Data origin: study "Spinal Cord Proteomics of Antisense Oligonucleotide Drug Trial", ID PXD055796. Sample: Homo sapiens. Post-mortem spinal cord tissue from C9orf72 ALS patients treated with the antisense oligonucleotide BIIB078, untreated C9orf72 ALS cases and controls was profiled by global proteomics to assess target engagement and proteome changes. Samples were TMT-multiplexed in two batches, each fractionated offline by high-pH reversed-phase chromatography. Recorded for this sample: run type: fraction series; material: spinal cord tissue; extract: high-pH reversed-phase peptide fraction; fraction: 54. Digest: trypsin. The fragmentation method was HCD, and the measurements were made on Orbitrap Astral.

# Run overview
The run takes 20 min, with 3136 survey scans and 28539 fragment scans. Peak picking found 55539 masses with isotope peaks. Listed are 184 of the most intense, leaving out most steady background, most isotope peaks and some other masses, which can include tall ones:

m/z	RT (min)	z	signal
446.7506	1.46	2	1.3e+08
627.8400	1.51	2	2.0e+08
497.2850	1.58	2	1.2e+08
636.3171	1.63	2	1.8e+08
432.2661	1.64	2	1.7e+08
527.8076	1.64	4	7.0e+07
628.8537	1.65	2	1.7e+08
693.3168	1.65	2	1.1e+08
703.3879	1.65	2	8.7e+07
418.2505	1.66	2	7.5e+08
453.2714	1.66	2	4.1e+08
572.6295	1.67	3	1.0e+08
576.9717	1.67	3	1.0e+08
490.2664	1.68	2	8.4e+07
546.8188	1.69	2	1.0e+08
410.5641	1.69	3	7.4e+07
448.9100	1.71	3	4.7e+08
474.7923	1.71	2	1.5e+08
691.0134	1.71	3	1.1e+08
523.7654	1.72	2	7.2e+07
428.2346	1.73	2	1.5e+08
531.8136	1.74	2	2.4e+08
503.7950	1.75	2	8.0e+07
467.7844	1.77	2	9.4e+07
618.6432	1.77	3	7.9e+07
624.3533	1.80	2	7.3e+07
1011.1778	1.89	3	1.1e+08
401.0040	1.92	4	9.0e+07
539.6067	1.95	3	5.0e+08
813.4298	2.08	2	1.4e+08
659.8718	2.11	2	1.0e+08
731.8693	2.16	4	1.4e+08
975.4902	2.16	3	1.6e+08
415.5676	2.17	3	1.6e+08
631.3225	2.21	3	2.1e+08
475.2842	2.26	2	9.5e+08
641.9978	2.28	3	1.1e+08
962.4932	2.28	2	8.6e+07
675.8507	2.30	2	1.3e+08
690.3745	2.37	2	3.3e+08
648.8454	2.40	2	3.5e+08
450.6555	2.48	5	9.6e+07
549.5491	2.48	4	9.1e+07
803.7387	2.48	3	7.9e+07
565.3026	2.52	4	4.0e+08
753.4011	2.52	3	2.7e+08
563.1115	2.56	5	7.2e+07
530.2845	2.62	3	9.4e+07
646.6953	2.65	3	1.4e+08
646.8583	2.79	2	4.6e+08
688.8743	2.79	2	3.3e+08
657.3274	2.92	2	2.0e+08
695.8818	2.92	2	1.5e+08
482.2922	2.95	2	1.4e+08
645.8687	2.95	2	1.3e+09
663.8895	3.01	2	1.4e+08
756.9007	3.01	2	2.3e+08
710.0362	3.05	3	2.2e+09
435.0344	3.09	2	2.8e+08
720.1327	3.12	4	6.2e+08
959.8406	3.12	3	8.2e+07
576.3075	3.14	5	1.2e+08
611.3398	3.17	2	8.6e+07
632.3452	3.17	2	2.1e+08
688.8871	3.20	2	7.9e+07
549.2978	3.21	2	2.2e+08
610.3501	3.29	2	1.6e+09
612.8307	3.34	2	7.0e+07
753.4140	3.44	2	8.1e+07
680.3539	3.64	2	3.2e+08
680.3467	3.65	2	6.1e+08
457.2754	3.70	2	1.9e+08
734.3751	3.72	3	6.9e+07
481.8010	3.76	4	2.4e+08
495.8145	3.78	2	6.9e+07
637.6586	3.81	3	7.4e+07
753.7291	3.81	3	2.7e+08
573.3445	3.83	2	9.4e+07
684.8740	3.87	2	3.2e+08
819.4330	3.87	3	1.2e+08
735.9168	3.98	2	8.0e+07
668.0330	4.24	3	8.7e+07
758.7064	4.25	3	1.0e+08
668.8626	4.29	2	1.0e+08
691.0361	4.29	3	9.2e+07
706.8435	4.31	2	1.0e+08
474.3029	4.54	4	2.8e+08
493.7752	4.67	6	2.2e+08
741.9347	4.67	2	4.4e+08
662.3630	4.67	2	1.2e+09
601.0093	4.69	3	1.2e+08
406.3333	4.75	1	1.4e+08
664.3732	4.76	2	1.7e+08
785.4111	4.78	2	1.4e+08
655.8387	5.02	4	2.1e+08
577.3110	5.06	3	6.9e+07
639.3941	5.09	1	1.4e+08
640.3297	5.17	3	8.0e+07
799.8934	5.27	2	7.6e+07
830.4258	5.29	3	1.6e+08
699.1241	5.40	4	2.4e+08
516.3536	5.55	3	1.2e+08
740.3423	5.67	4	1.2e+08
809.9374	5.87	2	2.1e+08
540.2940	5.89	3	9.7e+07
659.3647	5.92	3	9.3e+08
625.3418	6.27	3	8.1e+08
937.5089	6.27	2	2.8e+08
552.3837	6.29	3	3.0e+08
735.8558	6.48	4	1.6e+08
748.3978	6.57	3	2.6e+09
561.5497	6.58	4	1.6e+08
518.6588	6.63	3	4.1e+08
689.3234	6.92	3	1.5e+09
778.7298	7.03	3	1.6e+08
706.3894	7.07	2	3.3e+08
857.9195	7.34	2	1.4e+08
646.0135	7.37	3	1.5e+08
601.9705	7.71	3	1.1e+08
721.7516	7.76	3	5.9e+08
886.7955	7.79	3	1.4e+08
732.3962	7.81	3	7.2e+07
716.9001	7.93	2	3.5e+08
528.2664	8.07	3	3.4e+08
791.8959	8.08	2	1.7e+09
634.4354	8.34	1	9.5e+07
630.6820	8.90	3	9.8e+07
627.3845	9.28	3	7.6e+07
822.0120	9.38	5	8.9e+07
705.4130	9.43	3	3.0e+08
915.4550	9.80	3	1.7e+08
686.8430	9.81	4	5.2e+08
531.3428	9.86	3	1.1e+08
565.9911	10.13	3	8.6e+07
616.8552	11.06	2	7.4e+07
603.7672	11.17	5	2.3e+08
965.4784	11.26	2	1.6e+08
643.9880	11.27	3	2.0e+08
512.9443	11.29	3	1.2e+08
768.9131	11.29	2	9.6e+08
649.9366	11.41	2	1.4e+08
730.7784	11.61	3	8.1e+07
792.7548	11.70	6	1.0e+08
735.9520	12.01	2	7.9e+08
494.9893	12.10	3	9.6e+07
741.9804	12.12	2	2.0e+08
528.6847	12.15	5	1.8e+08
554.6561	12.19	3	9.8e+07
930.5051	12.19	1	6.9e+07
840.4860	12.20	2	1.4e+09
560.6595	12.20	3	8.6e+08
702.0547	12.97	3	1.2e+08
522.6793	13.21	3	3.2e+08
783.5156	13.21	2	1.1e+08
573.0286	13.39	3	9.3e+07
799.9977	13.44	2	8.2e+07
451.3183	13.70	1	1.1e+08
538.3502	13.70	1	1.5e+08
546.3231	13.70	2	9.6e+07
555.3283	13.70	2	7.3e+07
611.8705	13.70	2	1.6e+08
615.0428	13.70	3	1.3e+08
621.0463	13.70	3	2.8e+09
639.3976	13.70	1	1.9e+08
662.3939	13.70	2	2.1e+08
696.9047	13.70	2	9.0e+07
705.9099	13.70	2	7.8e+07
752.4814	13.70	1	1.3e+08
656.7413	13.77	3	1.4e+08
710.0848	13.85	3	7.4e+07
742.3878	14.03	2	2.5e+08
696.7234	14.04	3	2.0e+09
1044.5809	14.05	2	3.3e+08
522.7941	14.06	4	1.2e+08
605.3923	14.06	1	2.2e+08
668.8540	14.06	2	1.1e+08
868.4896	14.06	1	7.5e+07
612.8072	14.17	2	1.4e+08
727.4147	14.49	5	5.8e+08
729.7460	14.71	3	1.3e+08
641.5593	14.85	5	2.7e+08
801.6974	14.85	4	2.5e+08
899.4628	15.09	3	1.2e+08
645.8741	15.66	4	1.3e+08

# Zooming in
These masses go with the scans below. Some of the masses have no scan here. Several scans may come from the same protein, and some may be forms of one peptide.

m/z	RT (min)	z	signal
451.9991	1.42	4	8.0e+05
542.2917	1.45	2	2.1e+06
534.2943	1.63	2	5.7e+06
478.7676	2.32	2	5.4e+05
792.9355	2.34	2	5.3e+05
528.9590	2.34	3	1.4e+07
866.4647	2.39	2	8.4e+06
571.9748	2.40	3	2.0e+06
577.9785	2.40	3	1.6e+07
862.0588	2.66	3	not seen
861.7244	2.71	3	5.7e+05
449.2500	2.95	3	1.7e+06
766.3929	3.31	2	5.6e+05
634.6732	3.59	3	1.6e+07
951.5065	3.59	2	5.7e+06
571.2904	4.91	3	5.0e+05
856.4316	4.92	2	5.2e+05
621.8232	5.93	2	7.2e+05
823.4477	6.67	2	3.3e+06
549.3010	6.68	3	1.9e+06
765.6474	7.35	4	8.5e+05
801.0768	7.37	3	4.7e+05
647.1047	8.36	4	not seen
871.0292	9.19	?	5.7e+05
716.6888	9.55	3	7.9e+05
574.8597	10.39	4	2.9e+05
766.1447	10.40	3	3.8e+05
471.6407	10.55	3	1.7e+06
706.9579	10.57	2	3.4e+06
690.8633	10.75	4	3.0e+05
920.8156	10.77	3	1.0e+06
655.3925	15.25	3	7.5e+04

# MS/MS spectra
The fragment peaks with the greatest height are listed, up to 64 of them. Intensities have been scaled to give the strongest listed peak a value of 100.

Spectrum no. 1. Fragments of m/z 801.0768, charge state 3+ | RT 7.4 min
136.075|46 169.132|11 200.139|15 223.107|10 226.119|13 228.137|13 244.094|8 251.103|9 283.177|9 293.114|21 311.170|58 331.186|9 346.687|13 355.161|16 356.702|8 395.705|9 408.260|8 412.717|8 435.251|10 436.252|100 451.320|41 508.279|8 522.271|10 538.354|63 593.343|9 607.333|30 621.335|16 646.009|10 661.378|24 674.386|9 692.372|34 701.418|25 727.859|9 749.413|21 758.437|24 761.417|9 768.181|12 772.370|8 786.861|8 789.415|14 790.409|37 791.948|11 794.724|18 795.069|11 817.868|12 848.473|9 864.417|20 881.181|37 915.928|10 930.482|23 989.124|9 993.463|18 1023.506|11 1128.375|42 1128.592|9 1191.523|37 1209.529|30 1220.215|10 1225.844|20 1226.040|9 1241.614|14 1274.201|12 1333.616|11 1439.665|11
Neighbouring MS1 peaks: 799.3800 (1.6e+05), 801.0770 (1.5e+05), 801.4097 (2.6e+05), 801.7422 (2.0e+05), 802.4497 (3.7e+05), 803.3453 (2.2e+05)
Assigned peaks: 451.320 y1, 538.354 y2, 701.418 y3, 758.437 y4, 930.482 y6, 436.252 b1, 661.378 b3, 790.409 b4, 408.260 a1, 795.069 parent-18^3, 311.170 PVN internal, 355.161 PQE internal, 136.075 Y immonium
Best candidate: [+304.2071]-MPQEPVNIEEGDGYSK[+304.2071]
Match confidence: almost certain, 99%

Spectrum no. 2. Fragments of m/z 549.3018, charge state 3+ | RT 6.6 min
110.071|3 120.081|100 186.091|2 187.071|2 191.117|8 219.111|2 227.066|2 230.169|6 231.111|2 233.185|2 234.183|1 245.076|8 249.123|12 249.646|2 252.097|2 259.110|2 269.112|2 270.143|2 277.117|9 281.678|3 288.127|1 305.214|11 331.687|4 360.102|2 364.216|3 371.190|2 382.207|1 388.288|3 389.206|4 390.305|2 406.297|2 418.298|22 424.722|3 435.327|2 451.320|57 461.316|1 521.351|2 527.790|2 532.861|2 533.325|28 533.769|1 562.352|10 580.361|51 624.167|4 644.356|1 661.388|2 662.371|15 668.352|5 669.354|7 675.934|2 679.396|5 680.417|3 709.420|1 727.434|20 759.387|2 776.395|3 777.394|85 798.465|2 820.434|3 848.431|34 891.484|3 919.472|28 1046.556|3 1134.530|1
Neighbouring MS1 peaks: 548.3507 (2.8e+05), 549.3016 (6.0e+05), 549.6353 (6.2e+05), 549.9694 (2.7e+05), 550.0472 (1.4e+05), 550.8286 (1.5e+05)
Assigned peaks: 451.320 y1, 580.361 y2, 727.434 y3, 364.216 y3^2, 798.465 y4, 418.298 b1, 533.325 b2, 662.371 b3, 777.394 b4, 848.431 b5, 919.472 b6, 562.352 y2-18, 281.678 y2-18^2, 709.420 y3-18, 644.356 b3-18, 759.387 b4-18, 390.305 a1, 820.434 a5, 187.071 DA internal, 191.117 AF-28 internal, 219.111 AF internal, 227.066 DE-18 internal, 245.076 DE internal, 249.123 FE-28 internal, 277.117 FE internal, 360.102 DED internal, 120.081 F immonium, 305.214 cleaved tag
Best candidate: [+304.2071]-LDEDAAFEK[+304.2071]
Match confidence: almost certain, 99%

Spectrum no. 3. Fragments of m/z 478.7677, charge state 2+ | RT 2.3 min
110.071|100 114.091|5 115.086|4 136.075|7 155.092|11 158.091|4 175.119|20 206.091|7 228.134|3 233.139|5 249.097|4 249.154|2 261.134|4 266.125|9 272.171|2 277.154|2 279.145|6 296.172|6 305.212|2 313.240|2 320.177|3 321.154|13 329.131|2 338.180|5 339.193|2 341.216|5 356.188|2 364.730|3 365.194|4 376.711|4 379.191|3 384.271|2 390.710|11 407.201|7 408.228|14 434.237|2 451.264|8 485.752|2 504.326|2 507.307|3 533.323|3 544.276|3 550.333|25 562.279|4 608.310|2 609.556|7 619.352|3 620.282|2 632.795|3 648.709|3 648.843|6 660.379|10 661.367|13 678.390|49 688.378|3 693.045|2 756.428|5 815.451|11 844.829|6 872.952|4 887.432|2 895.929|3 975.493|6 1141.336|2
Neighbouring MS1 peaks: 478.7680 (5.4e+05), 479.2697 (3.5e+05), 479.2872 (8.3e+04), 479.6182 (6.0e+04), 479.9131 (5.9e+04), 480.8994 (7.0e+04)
Assigned peaks: 175.119 y1, 338.180 y2, 451.264 y3, 550.333 y4, 678.390 y5, 815.451 y6, 408.228 y6^2, 279.145 b2, 407.201 b3, 619.352 b5, 158.091 y1-17, 321.154 y2-17, 434.237 y3-17, 661.367 y5-17, 261.134 b2-18, 114.091 a1, 228.134 QV internal, 266.125 HQ internal, 277.154 LY internal, 341.216 QVL internal, 365.194 HQV internal, 110.071 H immonium, 136.075 Y immonium
Best candidate: [+42.0106]-VHQVLYR
Match confidence: almost certain, 99%

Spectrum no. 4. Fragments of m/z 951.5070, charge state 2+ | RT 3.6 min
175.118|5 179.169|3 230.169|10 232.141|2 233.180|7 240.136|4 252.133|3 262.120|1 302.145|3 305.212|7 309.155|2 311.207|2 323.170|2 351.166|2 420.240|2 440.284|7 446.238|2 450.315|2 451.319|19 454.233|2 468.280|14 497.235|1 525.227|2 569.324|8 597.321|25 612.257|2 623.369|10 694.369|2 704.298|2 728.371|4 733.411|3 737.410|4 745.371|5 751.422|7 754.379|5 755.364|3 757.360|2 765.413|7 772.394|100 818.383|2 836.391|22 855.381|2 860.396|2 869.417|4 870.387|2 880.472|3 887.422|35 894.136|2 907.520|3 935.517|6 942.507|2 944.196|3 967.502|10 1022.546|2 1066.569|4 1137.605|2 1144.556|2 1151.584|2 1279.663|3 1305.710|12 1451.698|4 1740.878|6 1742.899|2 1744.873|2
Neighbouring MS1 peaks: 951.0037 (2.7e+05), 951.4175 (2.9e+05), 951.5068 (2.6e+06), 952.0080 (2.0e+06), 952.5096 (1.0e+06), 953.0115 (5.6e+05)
Assigned peaks: 451.319 y1, 623.369 y3, 751.422 y4, 880.472 y5, 967.502 y6, 1066.569 y7, 1137.605 y8, 1305.710 y10, 468.280 b1, 597.321 b2, 694.369 b3, 765.413 b4, 935.517 b6, 1022.546 b7, 1151.584 b8, 1279.663 b9, 1451.698 b11, 733.411 y4-18, 440.284 a1, 569.324 a2, 907.520 a6, 942.507 parent-18^2, 240.136 PAA internal, 305.212 cleaved tag
Best candidate: [+304.2071]-YEPAAVSEQGDK[+304.2071]
Match confidence: almost certain, 99%

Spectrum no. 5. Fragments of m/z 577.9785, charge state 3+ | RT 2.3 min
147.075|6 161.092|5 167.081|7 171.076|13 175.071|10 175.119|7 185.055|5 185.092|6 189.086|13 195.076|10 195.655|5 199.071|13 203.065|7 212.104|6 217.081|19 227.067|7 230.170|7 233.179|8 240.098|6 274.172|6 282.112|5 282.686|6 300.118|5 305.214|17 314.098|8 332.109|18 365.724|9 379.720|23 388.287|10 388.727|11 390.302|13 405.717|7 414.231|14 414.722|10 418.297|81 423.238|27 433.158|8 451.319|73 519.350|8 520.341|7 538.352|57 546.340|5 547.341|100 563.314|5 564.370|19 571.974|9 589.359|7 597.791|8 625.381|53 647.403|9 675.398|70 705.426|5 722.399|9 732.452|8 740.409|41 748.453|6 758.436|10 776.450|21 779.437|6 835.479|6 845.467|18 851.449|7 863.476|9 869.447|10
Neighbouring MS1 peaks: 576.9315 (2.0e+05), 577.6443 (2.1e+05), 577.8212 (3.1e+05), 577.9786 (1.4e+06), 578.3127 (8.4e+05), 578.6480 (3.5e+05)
Assigned peaks: 451.319 y1, 538.352 y2, 625.381 y3, 740.409 y4, 869.447 y5, 418.297 b1, 547.341 b2, 675.398 b3, 776.450 b4, 863.476 b5, 520.341 y2-18, 722.399 y4-18, 851.449 y5-18, 758.436 b4-18, 845.467 b5-18, 390.302 a1, 519.350 a2, 647.403 a3, 748.453 a4, 835.479 a5, 571.974 parent-18^3, 147.075 SS-28 internal, 161.092 TS-28 internal, 171.076 TS-18 internal, 175.071 SS internal, 185.055 DS-18 internal, 189.086 TS internal, 199.071 SE-18 internal, 203.065 DS internal, 217.081 SE internal, 314.098 SED-18 internal, 332.109 SED internal, 433.158 TSED internal, 305.214 cleaved tag
Best candidate: [+304.2071]-LEQTSEDSSK[+304.2071]
Match confidence: almost certain, 99%

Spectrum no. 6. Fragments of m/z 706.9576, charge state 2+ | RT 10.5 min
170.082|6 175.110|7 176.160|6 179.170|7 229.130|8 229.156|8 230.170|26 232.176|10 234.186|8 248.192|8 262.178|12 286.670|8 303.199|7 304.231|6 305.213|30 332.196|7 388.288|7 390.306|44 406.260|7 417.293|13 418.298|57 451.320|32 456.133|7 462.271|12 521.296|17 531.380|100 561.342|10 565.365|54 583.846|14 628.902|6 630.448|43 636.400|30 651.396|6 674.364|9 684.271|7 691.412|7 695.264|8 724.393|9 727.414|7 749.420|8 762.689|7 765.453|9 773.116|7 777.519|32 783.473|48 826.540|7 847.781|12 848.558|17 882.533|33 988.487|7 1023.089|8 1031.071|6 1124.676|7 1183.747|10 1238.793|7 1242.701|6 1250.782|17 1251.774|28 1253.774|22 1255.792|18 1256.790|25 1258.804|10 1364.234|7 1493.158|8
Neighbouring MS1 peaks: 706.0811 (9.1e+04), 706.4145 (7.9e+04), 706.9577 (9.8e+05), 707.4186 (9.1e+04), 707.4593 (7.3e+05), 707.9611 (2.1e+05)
Assigned peaks: 451.320 y1, 565.365 y2, 636.400 y3, 783.473 y4, 882.533 y5, 418.298 b1, 531.380 b2, 630.448 b3, 777.519 b4, 848.558 b5, 765.453 y4-18, 390.306 a1, 305.213 cleaved tag
Best candidate: [+304.2071]-LLVFANK[+304.2071]
Match confidence: highly likely, 90%
Other contenders: [+304.2071]-LIVFANK[+304.2071], less likely, 5%

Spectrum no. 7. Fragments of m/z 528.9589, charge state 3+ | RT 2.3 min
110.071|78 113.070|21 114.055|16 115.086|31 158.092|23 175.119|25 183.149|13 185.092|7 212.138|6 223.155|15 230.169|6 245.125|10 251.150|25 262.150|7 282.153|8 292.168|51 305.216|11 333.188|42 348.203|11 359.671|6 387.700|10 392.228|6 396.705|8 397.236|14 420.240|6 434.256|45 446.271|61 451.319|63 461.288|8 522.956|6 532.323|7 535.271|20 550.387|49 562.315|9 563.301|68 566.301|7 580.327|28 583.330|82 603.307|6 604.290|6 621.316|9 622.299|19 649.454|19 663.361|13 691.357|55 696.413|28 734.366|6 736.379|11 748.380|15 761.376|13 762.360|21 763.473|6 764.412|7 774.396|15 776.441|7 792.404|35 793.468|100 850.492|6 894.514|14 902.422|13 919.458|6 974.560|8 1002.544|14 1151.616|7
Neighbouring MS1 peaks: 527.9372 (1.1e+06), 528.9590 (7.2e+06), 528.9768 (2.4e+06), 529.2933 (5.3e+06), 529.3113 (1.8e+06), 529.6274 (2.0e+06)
Assigned peaks: 175.119 y1, 262.150 y2, 333.188 y3, 446.271 y4, 583.330 y5, 292.168 y5^2, 696.413 y6, 793.468 y7, 397.236 y7^2, 894.514 y8, 1151.616 y10, 434.256 b1, 563.301 b2, 691.357 b3, 792.404 b4, 1002.544 b6, 158.092 y1-17, 245.125 y2-17, 566.301 y5-17, 776.441 y7-17, 774.396 b4-18, 663.361 a3, 764.412 a4, 522.956 parent-18^3, 223.155 LH-28 internal, 251.150 LH internal, 348.203 PLH internal, 461.288 PLHI internal, 532.323 PLHIA internal, 110.071 H immonium, 305.216 cleaved tag
Best candidate: [+304.2071]-EEQTPLHIASR
Match confidence: almost certain, 99%

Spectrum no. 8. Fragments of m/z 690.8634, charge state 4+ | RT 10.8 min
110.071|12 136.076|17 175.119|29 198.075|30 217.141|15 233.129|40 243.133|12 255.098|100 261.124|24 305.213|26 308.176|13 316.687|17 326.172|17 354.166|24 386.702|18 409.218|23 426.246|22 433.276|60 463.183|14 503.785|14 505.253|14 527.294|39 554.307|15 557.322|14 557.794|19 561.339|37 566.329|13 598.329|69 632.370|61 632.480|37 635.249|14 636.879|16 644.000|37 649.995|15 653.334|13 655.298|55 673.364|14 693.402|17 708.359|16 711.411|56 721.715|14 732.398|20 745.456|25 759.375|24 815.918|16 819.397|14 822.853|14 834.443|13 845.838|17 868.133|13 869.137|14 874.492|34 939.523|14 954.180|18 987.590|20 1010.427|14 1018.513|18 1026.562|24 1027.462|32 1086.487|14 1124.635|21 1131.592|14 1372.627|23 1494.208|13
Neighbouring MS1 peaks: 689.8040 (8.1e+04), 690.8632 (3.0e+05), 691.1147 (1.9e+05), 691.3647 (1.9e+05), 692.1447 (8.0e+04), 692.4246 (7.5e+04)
Assigned peaks: 175.119 y1, 426.246 y4, 527.294 y5, 598.329 y6, 711.411 y7, 939.523 y9, 1026.562 y10, 708.359 y13^2, 433.276 b1, 561.339 b2, 632.370 b3, 745.456 b4, 874.492 b5, 987.590 b6, 409.218 y4-17, 693.402 y7-18, 463.183 PYSD internal, 136.076 Y immonium, 305.213 cleaved tag
Best candidate: [+304.2071]-QQAIELTQEEPYSDIIATPGPR
Match confidence: almost certain, 99%

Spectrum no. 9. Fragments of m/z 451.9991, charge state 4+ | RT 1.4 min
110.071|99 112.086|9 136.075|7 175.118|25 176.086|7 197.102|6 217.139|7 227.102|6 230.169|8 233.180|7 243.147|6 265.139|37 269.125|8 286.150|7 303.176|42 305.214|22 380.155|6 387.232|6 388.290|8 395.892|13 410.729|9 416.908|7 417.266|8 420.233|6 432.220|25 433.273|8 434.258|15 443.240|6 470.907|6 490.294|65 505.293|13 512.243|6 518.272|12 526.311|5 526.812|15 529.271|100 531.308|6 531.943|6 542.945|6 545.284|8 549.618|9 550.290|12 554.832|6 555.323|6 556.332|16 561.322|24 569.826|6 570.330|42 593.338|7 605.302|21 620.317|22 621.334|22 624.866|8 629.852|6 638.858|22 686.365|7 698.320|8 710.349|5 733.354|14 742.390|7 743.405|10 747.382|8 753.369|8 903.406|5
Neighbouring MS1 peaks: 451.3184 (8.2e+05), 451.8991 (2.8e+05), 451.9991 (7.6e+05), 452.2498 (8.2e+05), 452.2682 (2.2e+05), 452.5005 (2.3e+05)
Assigned peaks: 175.118 y1, 303.176 y2, 432.220 y3, 529.271 y4, 265.139 y4^2, 753.369 y6, 593.338 y7^2, 395.892 y7^3, 686.365 y9^2, 434.258 b1, 505.293 b2, 620.317 b3, 526.812 b4^2, 570.330 b5^2, 638.858 b6^2, 286.150 y2-17, 512.243 y4-17, 561.322 b5-18^2, 629.852 b6-18^2, 227.102 PE internal, 110.071 H immonium, 112.086 R-17 immonium, 305.214 cleaved tag
Best candidate: [+304.2071]-EADK[+304.2071]SHPEQR
Match confidence: almost certain, 99%

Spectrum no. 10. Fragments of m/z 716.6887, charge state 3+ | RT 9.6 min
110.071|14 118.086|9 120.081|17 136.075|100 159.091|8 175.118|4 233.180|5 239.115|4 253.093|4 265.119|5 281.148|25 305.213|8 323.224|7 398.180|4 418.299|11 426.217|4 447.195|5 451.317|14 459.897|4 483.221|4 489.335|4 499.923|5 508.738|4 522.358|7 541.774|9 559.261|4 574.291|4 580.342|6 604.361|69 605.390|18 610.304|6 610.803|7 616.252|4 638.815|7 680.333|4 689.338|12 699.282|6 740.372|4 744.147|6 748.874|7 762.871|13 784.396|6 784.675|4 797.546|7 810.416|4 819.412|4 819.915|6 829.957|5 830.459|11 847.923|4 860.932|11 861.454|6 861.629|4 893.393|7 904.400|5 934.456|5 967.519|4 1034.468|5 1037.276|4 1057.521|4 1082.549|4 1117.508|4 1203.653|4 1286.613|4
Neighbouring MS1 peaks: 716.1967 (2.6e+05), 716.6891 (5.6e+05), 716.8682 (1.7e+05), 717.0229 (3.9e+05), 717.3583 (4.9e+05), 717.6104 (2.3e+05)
Assigned peaks: 118.086 y1, 281.148 y2, 418.299 b1, 489.335 b2, 604.361 b3, 830.459 b5, 967.519 b6, 1082.549 b7, 541.774 b7^2, 610.304 b8^2, 689.338 b10^2, 762.871 b11^2, 819.412 b12^2, 934.456 b14^2, 680.333 b10-18^2, 860.932 b13-18^2, 239.115 HT internal, 253.093 HD internal, 110.071 H immonium, 120.081 F immonium, 136.075 Y immonium, 305.213 cleaved tag, 610.803 b8^2 M+1, 819.915 b12^2 M+1
Best candidate: [+304.2071]-IADPEHDHTGFLTEYV
Match confidence: almost certain, 99%

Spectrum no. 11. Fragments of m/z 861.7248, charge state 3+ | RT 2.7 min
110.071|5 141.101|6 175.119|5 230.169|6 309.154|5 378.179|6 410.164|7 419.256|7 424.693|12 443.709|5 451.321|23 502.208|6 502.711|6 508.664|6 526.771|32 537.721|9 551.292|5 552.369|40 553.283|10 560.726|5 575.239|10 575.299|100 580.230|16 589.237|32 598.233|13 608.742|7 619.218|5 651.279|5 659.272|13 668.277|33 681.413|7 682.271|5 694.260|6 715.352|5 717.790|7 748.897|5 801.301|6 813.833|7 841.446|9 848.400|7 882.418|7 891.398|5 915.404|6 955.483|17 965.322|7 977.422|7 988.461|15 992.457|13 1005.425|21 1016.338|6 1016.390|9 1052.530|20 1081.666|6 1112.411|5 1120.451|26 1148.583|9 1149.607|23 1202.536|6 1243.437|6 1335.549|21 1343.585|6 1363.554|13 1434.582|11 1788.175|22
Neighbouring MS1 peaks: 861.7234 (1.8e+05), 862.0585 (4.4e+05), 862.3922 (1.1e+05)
Assigned peaks: 451.321 y1, 552.369 y2, 681.413 y3, 841.446 y4, 955.483 y5, 1052.530 y6, 526.771 y6^2, 1149.607 y7, 575.299 y7^2, 419.256 b1, 1005.425 b5, 1120.451 b6, 560.726 b6^2, 589.237 b7^2, 1363.554 b8, 682.271 b8^2, 1434.582 b9, 717.790 b9^2, 1016.390 b14^2, 580.230 b7-18^2, 551.292 a2, 977.422 a5, 1335.549 a8, 309.154 PPN internal, 598.233 PPNC[+57.0215]E internal, 110.071 H immonium
Best candidate: [+304.2071]-NC[+57.0215]HC[+57.0215]EN[+0.9840]GWAPPNC[+57.0215]ETK[+304.2071]
Match confidence: almost certain, 99%

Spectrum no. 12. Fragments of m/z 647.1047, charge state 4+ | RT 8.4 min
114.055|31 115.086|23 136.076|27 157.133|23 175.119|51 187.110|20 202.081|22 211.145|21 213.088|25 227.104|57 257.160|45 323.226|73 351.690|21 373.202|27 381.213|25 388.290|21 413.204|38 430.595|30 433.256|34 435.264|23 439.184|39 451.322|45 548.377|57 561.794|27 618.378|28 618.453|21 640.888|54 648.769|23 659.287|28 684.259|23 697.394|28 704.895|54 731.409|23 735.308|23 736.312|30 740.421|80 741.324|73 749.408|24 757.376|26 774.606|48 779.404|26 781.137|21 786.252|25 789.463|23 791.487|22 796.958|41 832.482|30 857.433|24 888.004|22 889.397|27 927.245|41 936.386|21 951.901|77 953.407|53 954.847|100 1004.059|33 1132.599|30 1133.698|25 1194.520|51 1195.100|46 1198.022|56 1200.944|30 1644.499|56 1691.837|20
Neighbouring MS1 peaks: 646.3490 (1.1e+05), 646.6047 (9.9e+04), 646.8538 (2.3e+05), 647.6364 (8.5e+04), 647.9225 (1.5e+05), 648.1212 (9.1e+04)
Assigned peaks: 175.119 y1, 704.895 y13^2, 740.421 y14^2, 796.958 y15^2, 832.482 y16^2, 257.160 y2-17, 791.487 y7-17, 731.409 y14-18^2, 888.004 y17-18^2
Best candidate: [+304.2071]-EN[+0.9840]SREALAEAALESPRPALVR isolated at M+1
Match confidence: more likely than not, 65%

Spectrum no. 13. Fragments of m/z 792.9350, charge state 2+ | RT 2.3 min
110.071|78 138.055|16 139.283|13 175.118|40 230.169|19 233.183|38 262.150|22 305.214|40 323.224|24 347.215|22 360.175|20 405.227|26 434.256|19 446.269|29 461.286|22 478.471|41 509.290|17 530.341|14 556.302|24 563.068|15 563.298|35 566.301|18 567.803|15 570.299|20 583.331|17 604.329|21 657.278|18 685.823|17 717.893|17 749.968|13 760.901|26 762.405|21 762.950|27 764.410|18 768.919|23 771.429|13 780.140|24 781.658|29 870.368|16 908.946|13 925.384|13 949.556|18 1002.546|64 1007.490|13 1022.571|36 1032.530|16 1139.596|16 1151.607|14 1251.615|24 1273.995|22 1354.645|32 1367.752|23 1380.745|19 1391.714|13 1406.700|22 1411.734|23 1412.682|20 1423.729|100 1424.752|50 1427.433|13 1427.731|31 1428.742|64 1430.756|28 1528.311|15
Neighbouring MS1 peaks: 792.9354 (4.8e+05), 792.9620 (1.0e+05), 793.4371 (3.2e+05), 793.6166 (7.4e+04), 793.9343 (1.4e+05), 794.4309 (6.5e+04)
The same neutral mass as scan 7, in a different charge state and at about the same time. The peaks in common include scan 7's b1, b2, b6, y1, y2, y4, y5 and y10.
Assigned peaks: 175.118 y1, 262.150 y2, 446.269 y4, 583.331 y5, 1022.571 y9, 1151.607 y10, 434.256 b1, 563.298 b2, 1002.546 b6, 1139.596 b7, 570.299 b7^2, 566.301 y5-17, 567.803 y10-17^2, 461.286 PLHI internal, 110.071 H immonium, 305.214 cleaved tag
Best candidate: [+304.2071]-EEQTPLHIASR
Match confidence: almost certain, 99%

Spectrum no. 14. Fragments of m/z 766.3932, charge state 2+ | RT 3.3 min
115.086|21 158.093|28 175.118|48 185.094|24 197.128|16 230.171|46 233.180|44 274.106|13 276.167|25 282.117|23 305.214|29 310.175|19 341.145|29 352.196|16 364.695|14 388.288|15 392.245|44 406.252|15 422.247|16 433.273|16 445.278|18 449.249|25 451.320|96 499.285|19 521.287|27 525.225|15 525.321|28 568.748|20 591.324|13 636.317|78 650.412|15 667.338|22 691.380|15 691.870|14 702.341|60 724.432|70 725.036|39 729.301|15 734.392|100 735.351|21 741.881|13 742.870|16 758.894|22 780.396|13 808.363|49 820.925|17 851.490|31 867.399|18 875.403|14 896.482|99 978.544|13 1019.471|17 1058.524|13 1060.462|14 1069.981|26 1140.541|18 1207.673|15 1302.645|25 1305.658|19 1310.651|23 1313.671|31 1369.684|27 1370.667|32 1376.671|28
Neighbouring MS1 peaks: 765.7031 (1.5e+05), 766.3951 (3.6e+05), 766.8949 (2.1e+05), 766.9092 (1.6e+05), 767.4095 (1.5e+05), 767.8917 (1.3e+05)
Assigned peaks: 451.320 y1, 724.432 y3, 896.482 y5, 1140.541 y7, 392.245 b1, 521.287 b2, 636.317 b3, 808.363 b5, 305.214 cleaved tag
Best candidate: [+304.2071]-SEN[+0.9840]GDSWK[+304.2071]
Match confidence: highly likely, 95%

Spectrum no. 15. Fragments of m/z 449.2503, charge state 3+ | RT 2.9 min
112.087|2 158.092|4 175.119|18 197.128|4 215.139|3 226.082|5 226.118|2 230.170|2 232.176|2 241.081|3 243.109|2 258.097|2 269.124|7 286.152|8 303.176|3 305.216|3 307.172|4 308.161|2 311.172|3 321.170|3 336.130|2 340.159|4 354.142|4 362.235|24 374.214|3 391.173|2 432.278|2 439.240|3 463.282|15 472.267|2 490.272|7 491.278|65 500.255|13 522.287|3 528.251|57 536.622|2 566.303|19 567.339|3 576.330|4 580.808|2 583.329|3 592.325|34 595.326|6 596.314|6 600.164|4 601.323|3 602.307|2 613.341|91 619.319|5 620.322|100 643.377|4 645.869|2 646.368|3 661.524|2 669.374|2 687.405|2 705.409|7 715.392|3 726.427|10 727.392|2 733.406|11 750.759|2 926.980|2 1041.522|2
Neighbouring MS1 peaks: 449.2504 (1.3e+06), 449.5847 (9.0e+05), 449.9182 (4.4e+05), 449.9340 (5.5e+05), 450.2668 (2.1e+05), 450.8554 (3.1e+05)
Assigned peaks: 175.119 y1, 303.176 y2, 374.214 y3, 500.255 y5, 613.341 y6, 307.172 y6^2, 726.427 y7, 362.235 b1, 491.278 b2, 620.322 b3, 733.406 b4, 158.092 y1-17, 286.152 y2-17, 595.326 y6-18, 596.314 y6-17, 602.307 b3-18, 715.392 b4-18, 463.282 a2, 592.325 a3, 705.409 a4, 311.172 LS[-18.0106]GA internal, 112.087 R-17 immonium, 305.216 cleaved tag
Best candidate: [+304.2071]-GEEILS[-18.0106]GAQR
Match confidence: highly likely, 90%

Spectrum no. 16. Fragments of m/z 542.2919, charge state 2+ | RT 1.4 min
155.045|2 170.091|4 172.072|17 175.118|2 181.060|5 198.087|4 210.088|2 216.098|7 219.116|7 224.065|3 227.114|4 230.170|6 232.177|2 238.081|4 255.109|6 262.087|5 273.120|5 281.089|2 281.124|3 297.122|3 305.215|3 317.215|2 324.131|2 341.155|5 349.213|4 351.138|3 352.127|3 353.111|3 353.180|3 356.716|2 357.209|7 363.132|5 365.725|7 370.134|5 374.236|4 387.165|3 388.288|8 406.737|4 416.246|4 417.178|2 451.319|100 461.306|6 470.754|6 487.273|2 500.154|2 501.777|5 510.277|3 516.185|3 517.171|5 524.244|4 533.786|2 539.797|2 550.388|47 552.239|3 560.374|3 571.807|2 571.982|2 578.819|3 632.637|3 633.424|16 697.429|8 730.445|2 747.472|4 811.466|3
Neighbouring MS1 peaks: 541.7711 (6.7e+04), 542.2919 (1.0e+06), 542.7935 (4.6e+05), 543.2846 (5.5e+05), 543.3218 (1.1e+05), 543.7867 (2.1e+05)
Assigned peaks: 451.319 y1, 550.388 y2, 697.429 y3, 811.466 y4, 172.072 b2, 273.120 b3, 387.165 b4, 633.424 y3-64, 747.472 y4-64, 155.045 b2-17, 255.109 b3-18, 370.134 b4-17, 516.185 b5-18, 517.171 b5-17, 533.786 parent-17^2, 198.087 NT-18 internal, 216.098 NT internal, 262.087 NM[+15.9949] internal, 363.132 TNM[+15.9949] internal, 305.215 cleaved tag
Best candidate: GNTNM[+15.9949]VK[+304.2071]
Match confidence: almost certain, 99%

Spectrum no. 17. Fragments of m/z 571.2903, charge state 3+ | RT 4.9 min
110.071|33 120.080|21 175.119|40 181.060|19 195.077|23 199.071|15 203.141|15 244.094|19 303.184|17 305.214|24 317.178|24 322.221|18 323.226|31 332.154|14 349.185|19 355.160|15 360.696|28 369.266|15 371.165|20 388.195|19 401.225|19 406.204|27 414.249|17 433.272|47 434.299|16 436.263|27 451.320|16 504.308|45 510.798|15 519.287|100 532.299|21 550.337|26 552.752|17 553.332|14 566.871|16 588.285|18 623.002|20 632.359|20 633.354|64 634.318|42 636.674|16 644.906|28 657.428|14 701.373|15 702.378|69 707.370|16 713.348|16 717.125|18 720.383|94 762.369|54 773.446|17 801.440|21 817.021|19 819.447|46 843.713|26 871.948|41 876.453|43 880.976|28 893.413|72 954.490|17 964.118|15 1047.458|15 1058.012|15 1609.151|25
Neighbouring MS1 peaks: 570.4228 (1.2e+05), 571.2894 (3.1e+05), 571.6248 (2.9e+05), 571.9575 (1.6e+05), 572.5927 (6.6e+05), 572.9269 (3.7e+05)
Assigned peaks: 175.119 y1, 349.185 y3, 406.204 y4, 519.287 y5, 634.318 y6, 762.369 y7, 893.413 y8, 433.272 b1, 504.308 b2, 633.354 b3, 720.383 b4, 819.447 b5, 332.154 y3-17, 388.195 y4-18, 702.378 b4-18, 801.440 b5-18, 244.094 QD internal, 305.214 cleaved tag
Best candidate: [+304.2071]-QAESVMQDLGSSR
Match confidence: almost certain, 99%

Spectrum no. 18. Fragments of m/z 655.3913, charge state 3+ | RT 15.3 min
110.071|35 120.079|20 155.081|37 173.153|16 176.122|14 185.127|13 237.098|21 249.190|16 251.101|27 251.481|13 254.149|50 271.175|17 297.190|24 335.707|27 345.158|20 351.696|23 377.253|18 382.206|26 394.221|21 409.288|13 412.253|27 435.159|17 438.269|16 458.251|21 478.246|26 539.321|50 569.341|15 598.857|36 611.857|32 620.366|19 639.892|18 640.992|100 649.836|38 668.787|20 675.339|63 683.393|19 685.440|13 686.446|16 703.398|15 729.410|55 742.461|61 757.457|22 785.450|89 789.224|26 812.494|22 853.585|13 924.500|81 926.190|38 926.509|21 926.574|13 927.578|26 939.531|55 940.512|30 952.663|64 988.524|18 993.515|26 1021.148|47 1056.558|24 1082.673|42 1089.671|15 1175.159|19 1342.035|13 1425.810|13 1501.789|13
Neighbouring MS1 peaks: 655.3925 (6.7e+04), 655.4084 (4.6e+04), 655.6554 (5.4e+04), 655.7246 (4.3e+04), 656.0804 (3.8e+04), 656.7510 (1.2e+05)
Assigned peaks: 685.440 y7, 742.461 y8, 926.574 y10, 1082.673 y12, 539.321 b2, 785.450 b4, 939.531 b6, 271.175 y2-17, 569.341 y6-17, 757.457 a4, 254.149 PGV internal, 120.079 F immonium
Best candidate: [+304.2071]-AYVFPGVALGVIAGGIR
Match confidence: more likely than not, 80%

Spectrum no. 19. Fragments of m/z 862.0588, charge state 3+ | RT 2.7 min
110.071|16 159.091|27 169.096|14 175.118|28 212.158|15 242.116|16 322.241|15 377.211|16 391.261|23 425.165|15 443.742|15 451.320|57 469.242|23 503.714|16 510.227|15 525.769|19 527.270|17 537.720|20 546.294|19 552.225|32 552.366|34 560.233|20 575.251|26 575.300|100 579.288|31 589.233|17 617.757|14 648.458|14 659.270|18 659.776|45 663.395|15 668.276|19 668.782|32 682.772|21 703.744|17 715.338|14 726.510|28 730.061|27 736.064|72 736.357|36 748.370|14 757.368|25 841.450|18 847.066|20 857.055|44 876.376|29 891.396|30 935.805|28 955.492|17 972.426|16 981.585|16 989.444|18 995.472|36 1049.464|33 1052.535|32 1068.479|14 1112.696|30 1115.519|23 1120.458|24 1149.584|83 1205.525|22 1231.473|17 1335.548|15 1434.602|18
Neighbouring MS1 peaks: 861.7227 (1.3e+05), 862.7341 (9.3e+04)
Assigned peaks: 451.320 y1, 552.366 y2, 841.450 y4, 955.492 y5, 1052.535 y6, 1149.584 y7, 575.300 y7^2, 579.288 b2, 876.376 b4, 1120.458 b6, 589.233 b7^2, 1434.602 b9, 663.395 y3-18, 469.242 y5-18^2, 552.225 b6-17^2, 391.261 a1, 110.071 H immonium, 159.091 W immonium
Best candidate: [+304.2071]-NC[+57.0215]HC[+57.0215]EN[+0.9840]GWAPPNC[+57.0215]ETK[+304.2071] isolated at M+1
Match confidence: highly likely, 90%

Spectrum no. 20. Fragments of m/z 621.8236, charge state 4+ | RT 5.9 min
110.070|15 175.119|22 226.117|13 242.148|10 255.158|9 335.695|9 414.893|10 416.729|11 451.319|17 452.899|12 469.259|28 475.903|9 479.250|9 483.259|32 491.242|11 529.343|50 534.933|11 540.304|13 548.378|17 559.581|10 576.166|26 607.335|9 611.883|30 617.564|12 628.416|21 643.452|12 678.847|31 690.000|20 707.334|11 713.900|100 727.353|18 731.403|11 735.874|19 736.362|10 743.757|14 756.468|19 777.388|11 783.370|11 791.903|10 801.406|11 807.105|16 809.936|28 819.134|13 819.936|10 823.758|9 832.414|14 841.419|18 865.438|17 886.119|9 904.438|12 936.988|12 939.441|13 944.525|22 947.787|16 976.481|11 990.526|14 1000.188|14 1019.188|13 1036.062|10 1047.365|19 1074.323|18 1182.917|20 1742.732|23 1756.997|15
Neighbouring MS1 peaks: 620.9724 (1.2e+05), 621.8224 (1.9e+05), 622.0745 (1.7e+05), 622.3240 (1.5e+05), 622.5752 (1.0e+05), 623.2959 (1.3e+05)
Assigned peaks: 175.119 y1, 529.343 y5, 628.416 y6, 756.468 y7, 335.695 b3^2, 483.259 b6^2, 678.847 b9^2, 452.899 b9^3, 735.874 b10^2, 727.353 b10-17^2, 617.564 parent-17^4, 242.148 GLA internal, 110.070 H immonium
Best candidate: [+304.2071]-HIDSAHLYN[+0.9840]NEEQVGLAIR
Match confidence: more likely than not, 75%
Other contenders: [+304.2071]-HIDSAHLYNN[+0.9840]EEQVGLAIR, less likely, 10%

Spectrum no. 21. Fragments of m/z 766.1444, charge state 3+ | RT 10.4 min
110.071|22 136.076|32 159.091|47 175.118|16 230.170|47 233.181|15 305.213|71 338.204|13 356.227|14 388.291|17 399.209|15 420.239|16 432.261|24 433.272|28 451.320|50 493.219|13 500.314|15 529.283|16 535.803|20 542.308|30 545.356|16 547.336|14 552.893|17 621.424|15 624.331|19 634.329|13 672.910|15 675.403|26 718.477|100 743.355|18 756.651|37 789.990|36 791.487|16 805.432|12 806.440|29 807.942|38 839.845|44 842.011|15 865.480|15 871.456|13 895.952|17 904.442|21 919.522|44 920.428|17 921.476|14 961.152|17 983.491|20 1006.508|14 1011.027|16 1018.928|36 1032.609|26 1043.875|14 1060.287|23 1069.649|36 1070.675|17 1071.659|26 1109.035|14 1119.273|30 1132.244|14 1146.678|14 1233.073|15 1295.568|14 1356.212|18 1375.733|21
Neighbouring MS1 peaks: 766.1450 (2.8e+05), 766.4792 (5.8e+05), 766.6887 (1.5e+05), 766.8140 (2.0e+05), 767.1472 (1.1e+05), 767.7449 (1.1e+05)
Assigned peaks: 451.320 y1, 621.424 y3, 718.477 y4, 433.272 b1, 675.403 b3, 806.440 b4, 919.522 b5, 1032.609 b6, 305.213 cleaved tag
Best candidate: [+304.2071]-QLEMILNK[+304.2071]PGLK[+304.2071]
Match confidence: almost certain, 99%

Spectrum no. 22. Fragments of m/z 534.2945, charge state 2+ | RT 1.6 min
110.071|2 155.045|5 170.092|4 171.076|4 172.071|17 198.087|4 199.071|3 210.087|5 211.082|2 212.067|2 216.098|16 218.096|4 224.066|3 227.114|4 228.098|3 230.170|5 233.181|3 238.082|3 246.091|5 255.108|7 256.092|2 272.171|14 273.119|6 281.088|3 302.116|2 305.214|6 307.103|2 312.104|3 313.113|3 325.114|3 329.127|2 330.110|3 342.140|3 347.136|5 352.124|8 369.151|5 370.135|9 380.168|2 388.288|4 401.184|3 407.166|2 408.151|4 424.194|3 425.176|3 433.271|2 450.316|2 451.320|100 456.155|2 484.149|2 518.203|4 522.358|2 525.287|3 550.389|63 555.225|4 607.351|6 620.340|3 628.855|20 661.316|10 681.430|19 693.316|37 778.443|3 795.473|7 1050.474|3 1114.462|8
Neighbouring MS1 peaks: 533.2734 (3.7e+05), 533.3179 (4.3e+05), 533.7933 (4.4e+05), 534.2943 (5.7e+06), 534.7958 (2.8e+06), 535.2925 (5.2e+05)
Against scan 16, this peptide measures about 15.99 Da lighter. Recurring here: scan 16's b2, b3, y1 and y2. Shifted by that mass: scan 16's y3 to 681.430, y4 to 795.473.
Assigned peaks: 451.320 y1, 550.389 y2, 681.430 y3, 795.473 y4, 172.071 b2, 273.119 b3, 518.203 b5, 778.443 y4-17, 155.045 b2-17, 255.108 b3-18, 256.092 b3-17, 369.151 b4-18, 370.135 b4-17, 525.287 parent-18^2, 198.087 NT-18 internal, 216.098 NT internal, 218.096 NM-28 internal, 246.091 NM internal, 329.127 TNM-18 internal, 347.136 TNM internal, 305.214 cleaved tag
Best candidate: GNTNMVK[+304.2071]
Match confidence: almost certain, 98%

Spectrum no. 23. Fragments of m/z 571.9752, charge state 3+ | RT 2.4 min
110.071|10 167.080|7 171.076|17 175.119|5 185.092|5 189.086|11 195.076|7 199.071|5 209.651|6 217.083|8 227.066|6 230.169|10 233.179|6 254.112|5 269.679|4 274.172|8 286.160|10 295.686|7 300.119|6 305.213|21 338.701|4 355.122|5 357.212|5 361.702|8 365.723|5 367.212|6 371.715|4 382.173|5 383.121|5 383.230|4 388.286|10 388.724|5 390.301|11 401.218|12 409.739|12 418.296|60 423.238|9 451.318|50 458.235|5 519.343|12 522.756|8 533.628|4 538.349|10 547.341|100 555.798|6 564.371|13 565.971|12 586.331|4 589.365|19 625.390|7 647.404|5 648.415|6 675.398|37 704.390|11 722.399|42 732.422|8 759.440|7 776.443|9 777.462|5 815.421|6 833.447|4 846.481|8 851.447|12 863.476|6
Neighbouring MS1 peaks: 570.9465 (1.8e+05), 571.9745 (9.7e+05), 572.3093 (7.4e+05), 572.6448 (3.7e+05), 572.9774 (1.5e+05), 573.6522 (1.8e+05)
Relative to scan 5, the neutral mass is about 18.01 Da lighter. Recurring here: scan 5's b1, b2, b3, b4, b5, y1, y2 and y3. Shifted by that mass: that scan's y4 to 722.399, y5 to 851.447.
Assigned peaks: 451.318 y1, 538.349 y2, 269.679 y2^2, 625.390 y3, 722.399 y4, 361.702 y4^2, 851.447 y5, 418.296 b1, 547.341 b2, 675.398 b3, 776.443 b4, 863.476 b5, 704.390 y4-18, 390.301 a1, 519.343 a2, 647.404 a3, 565.971 parent-18^3, 171.076 TS-18 internal, 189.086 TS internal, 199.071 ED[-18.0106]-28 internal, 217.083 SE internal, 227.066 ED[-18.0106] internal, 305.213 cleaved tag
Best candidate: [+304.2071]-LEQTSED[-18.0106]SSK[+304.2071]
Match confidence: about even, 50%
Other contenders: [+304.2071]-LEQTSEDS[-18.0106]SK[+304.2071], less likely, 35%

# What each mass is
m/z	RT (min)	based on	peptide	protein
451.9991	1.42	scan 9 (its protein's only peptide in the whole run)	[+304.2071]-EADK[+304.2071]SHPEQR	NHERF1 (rests on one peptide)
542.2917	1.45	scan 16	GNTNM[+15.9949]VK[+304.2071]	ANK2
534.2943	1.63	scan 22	GNTNMVK[+304.2071]	ANK2
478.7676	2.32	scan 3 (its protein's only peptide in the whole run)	[+42.0106]-VHQVLYR	TST (rests on one peptide)
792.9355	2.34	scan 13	[+304.2071]-EEQTPLHIASR	ANK2
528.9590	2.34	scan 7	[+304.2071]-EEQTPLHIASR	ANK2
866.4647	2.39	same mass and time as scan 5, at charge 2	[+304.2071]-LEQTSEDSSK[+304.2071]	NT5E
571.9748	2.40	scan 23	[+304.2071]-LEQTSED[-18.0106]SSK[+304.2071] (site uncertain)	NT5E
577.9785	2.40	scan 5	[+304.2071]-LEQTSEDSSK[+304.2071]	NT5E
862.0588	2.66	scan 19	[+304.2071]-NC[+57.0215]HC[+57.0215]EN[+0.9840]GWAPPNC[+57.0215]ETK[+304.2071] isolated at M+1	ADAM9
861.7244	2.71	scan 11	[+304.2071]-NC[+57.0215]HC[+57.0215]EN[+0.9840]GWAPPNC[+57.0215]ETK[+304.2071]	ADAM9
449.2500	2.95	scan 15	[+304.2071]-GEEILS[-18.0106]GAQR	DARS1
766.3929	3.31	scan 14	[+304.2071]-SEN[+0.9840]GDSWK[+304.2071]	ANK2
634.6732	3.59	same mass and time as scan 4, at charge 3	[+304.2071]-YEPAAVSEQGDK[+304.2071]	ATP1A1
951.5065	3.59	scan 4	[+304.2071]-YEPAAVSEQGDK[+304.2071]	ATP1A1
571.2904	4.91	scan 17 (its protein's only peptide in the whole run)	[+304.2071]-QAESVMQDLGSSR	TRIP12 (or a close relative) (rests on one peptide)
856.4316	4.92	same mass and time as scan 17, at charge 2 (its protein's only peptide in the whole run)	[+304.2071]-QAESVMQDLGSSR	TRIP12 (or a close relative) (rests on one peptide)
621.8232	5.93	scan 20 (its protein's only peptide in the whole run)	[+304.2071]-HIDSAHLYN[+0.9840]NEEQVGLAIR (site uncertain)	AKR1C1 (or a close relative) (rests on one peptide)
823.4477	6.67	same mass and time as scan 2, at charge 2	[+304.2071]-LDEDAAFEK[+304.2071]	ANK2
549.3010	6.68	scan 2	[+304.2071]-LDEDAAFEK[+304.2071]	ANK2
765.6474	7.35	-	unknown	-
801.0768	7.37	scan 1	[+304.2071]-MPQEPVNIEEGDGYSK[+304.2071]	ANK2
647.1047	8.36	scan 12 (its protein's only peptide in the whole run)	[+304.2071]-EN[+0.9840]SREALAEAALESPRPALVR isolated at M+1 (uncertain)	NHERF1, if the peptide is right (rests on one peptide)
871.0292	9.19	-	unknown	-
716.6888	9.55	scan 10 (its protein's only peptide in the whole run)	[+304.2071]-IADPEHDHTGFLTEYV	MAPK3 (rests on one peptide)
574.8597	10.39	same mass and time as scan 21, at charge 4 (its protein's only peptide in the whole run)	[+304.2071]-QLEMILNK[+304.2071]PGLK[+304.2071]	AKR1C1 (or a close relative) (rests on one peptide)
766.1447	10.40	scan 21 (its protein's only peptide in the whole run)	[+304.2071]-QLEMILNK[+304.2071]PGLK[+304.2071]	AKR1C1 (or a close relative) (rests on one peptide)
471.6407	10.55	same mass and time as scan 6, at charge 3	[+304.2071]-LLVFANK[+304.2071]	ARF1 (or a close relative)
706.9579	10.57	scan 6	[+304.2071]-LLVFANK[+304.2071]	ARF1 (or a close relative)
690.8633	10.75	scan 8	[+304.2071]-QQAIELTQEEPYSDIIATPGPR	RAD21
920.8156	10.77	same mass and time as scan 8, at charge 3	[+304.2071]-QQAIELTQEEPYSDIIATPGPR	RAD21
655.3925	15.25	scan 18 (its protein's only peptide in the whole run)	[+304.2071]-AYVFPGVALGVIAGGIR (uncertain)	ME3, if the peptide is right (rests on one peptide)

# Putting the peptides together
- Scans 1, 2, 7, 13, 14, 16 and 22: 5 peptides of Ankyrin-2 (ANK2, Q01484). These scans cover residues 277-283, 496-506, 1099-1106, 3862-3870 and 3923-3938 of its 3957 residues.
- Scans 20 and 21: 2 peptides of Aldo-keto reductase family 1 member C1 (AKR1C1, Q04828). These scans cover residues 48-66 and 172-183 of its 323 residues. Each could also come from a close relative.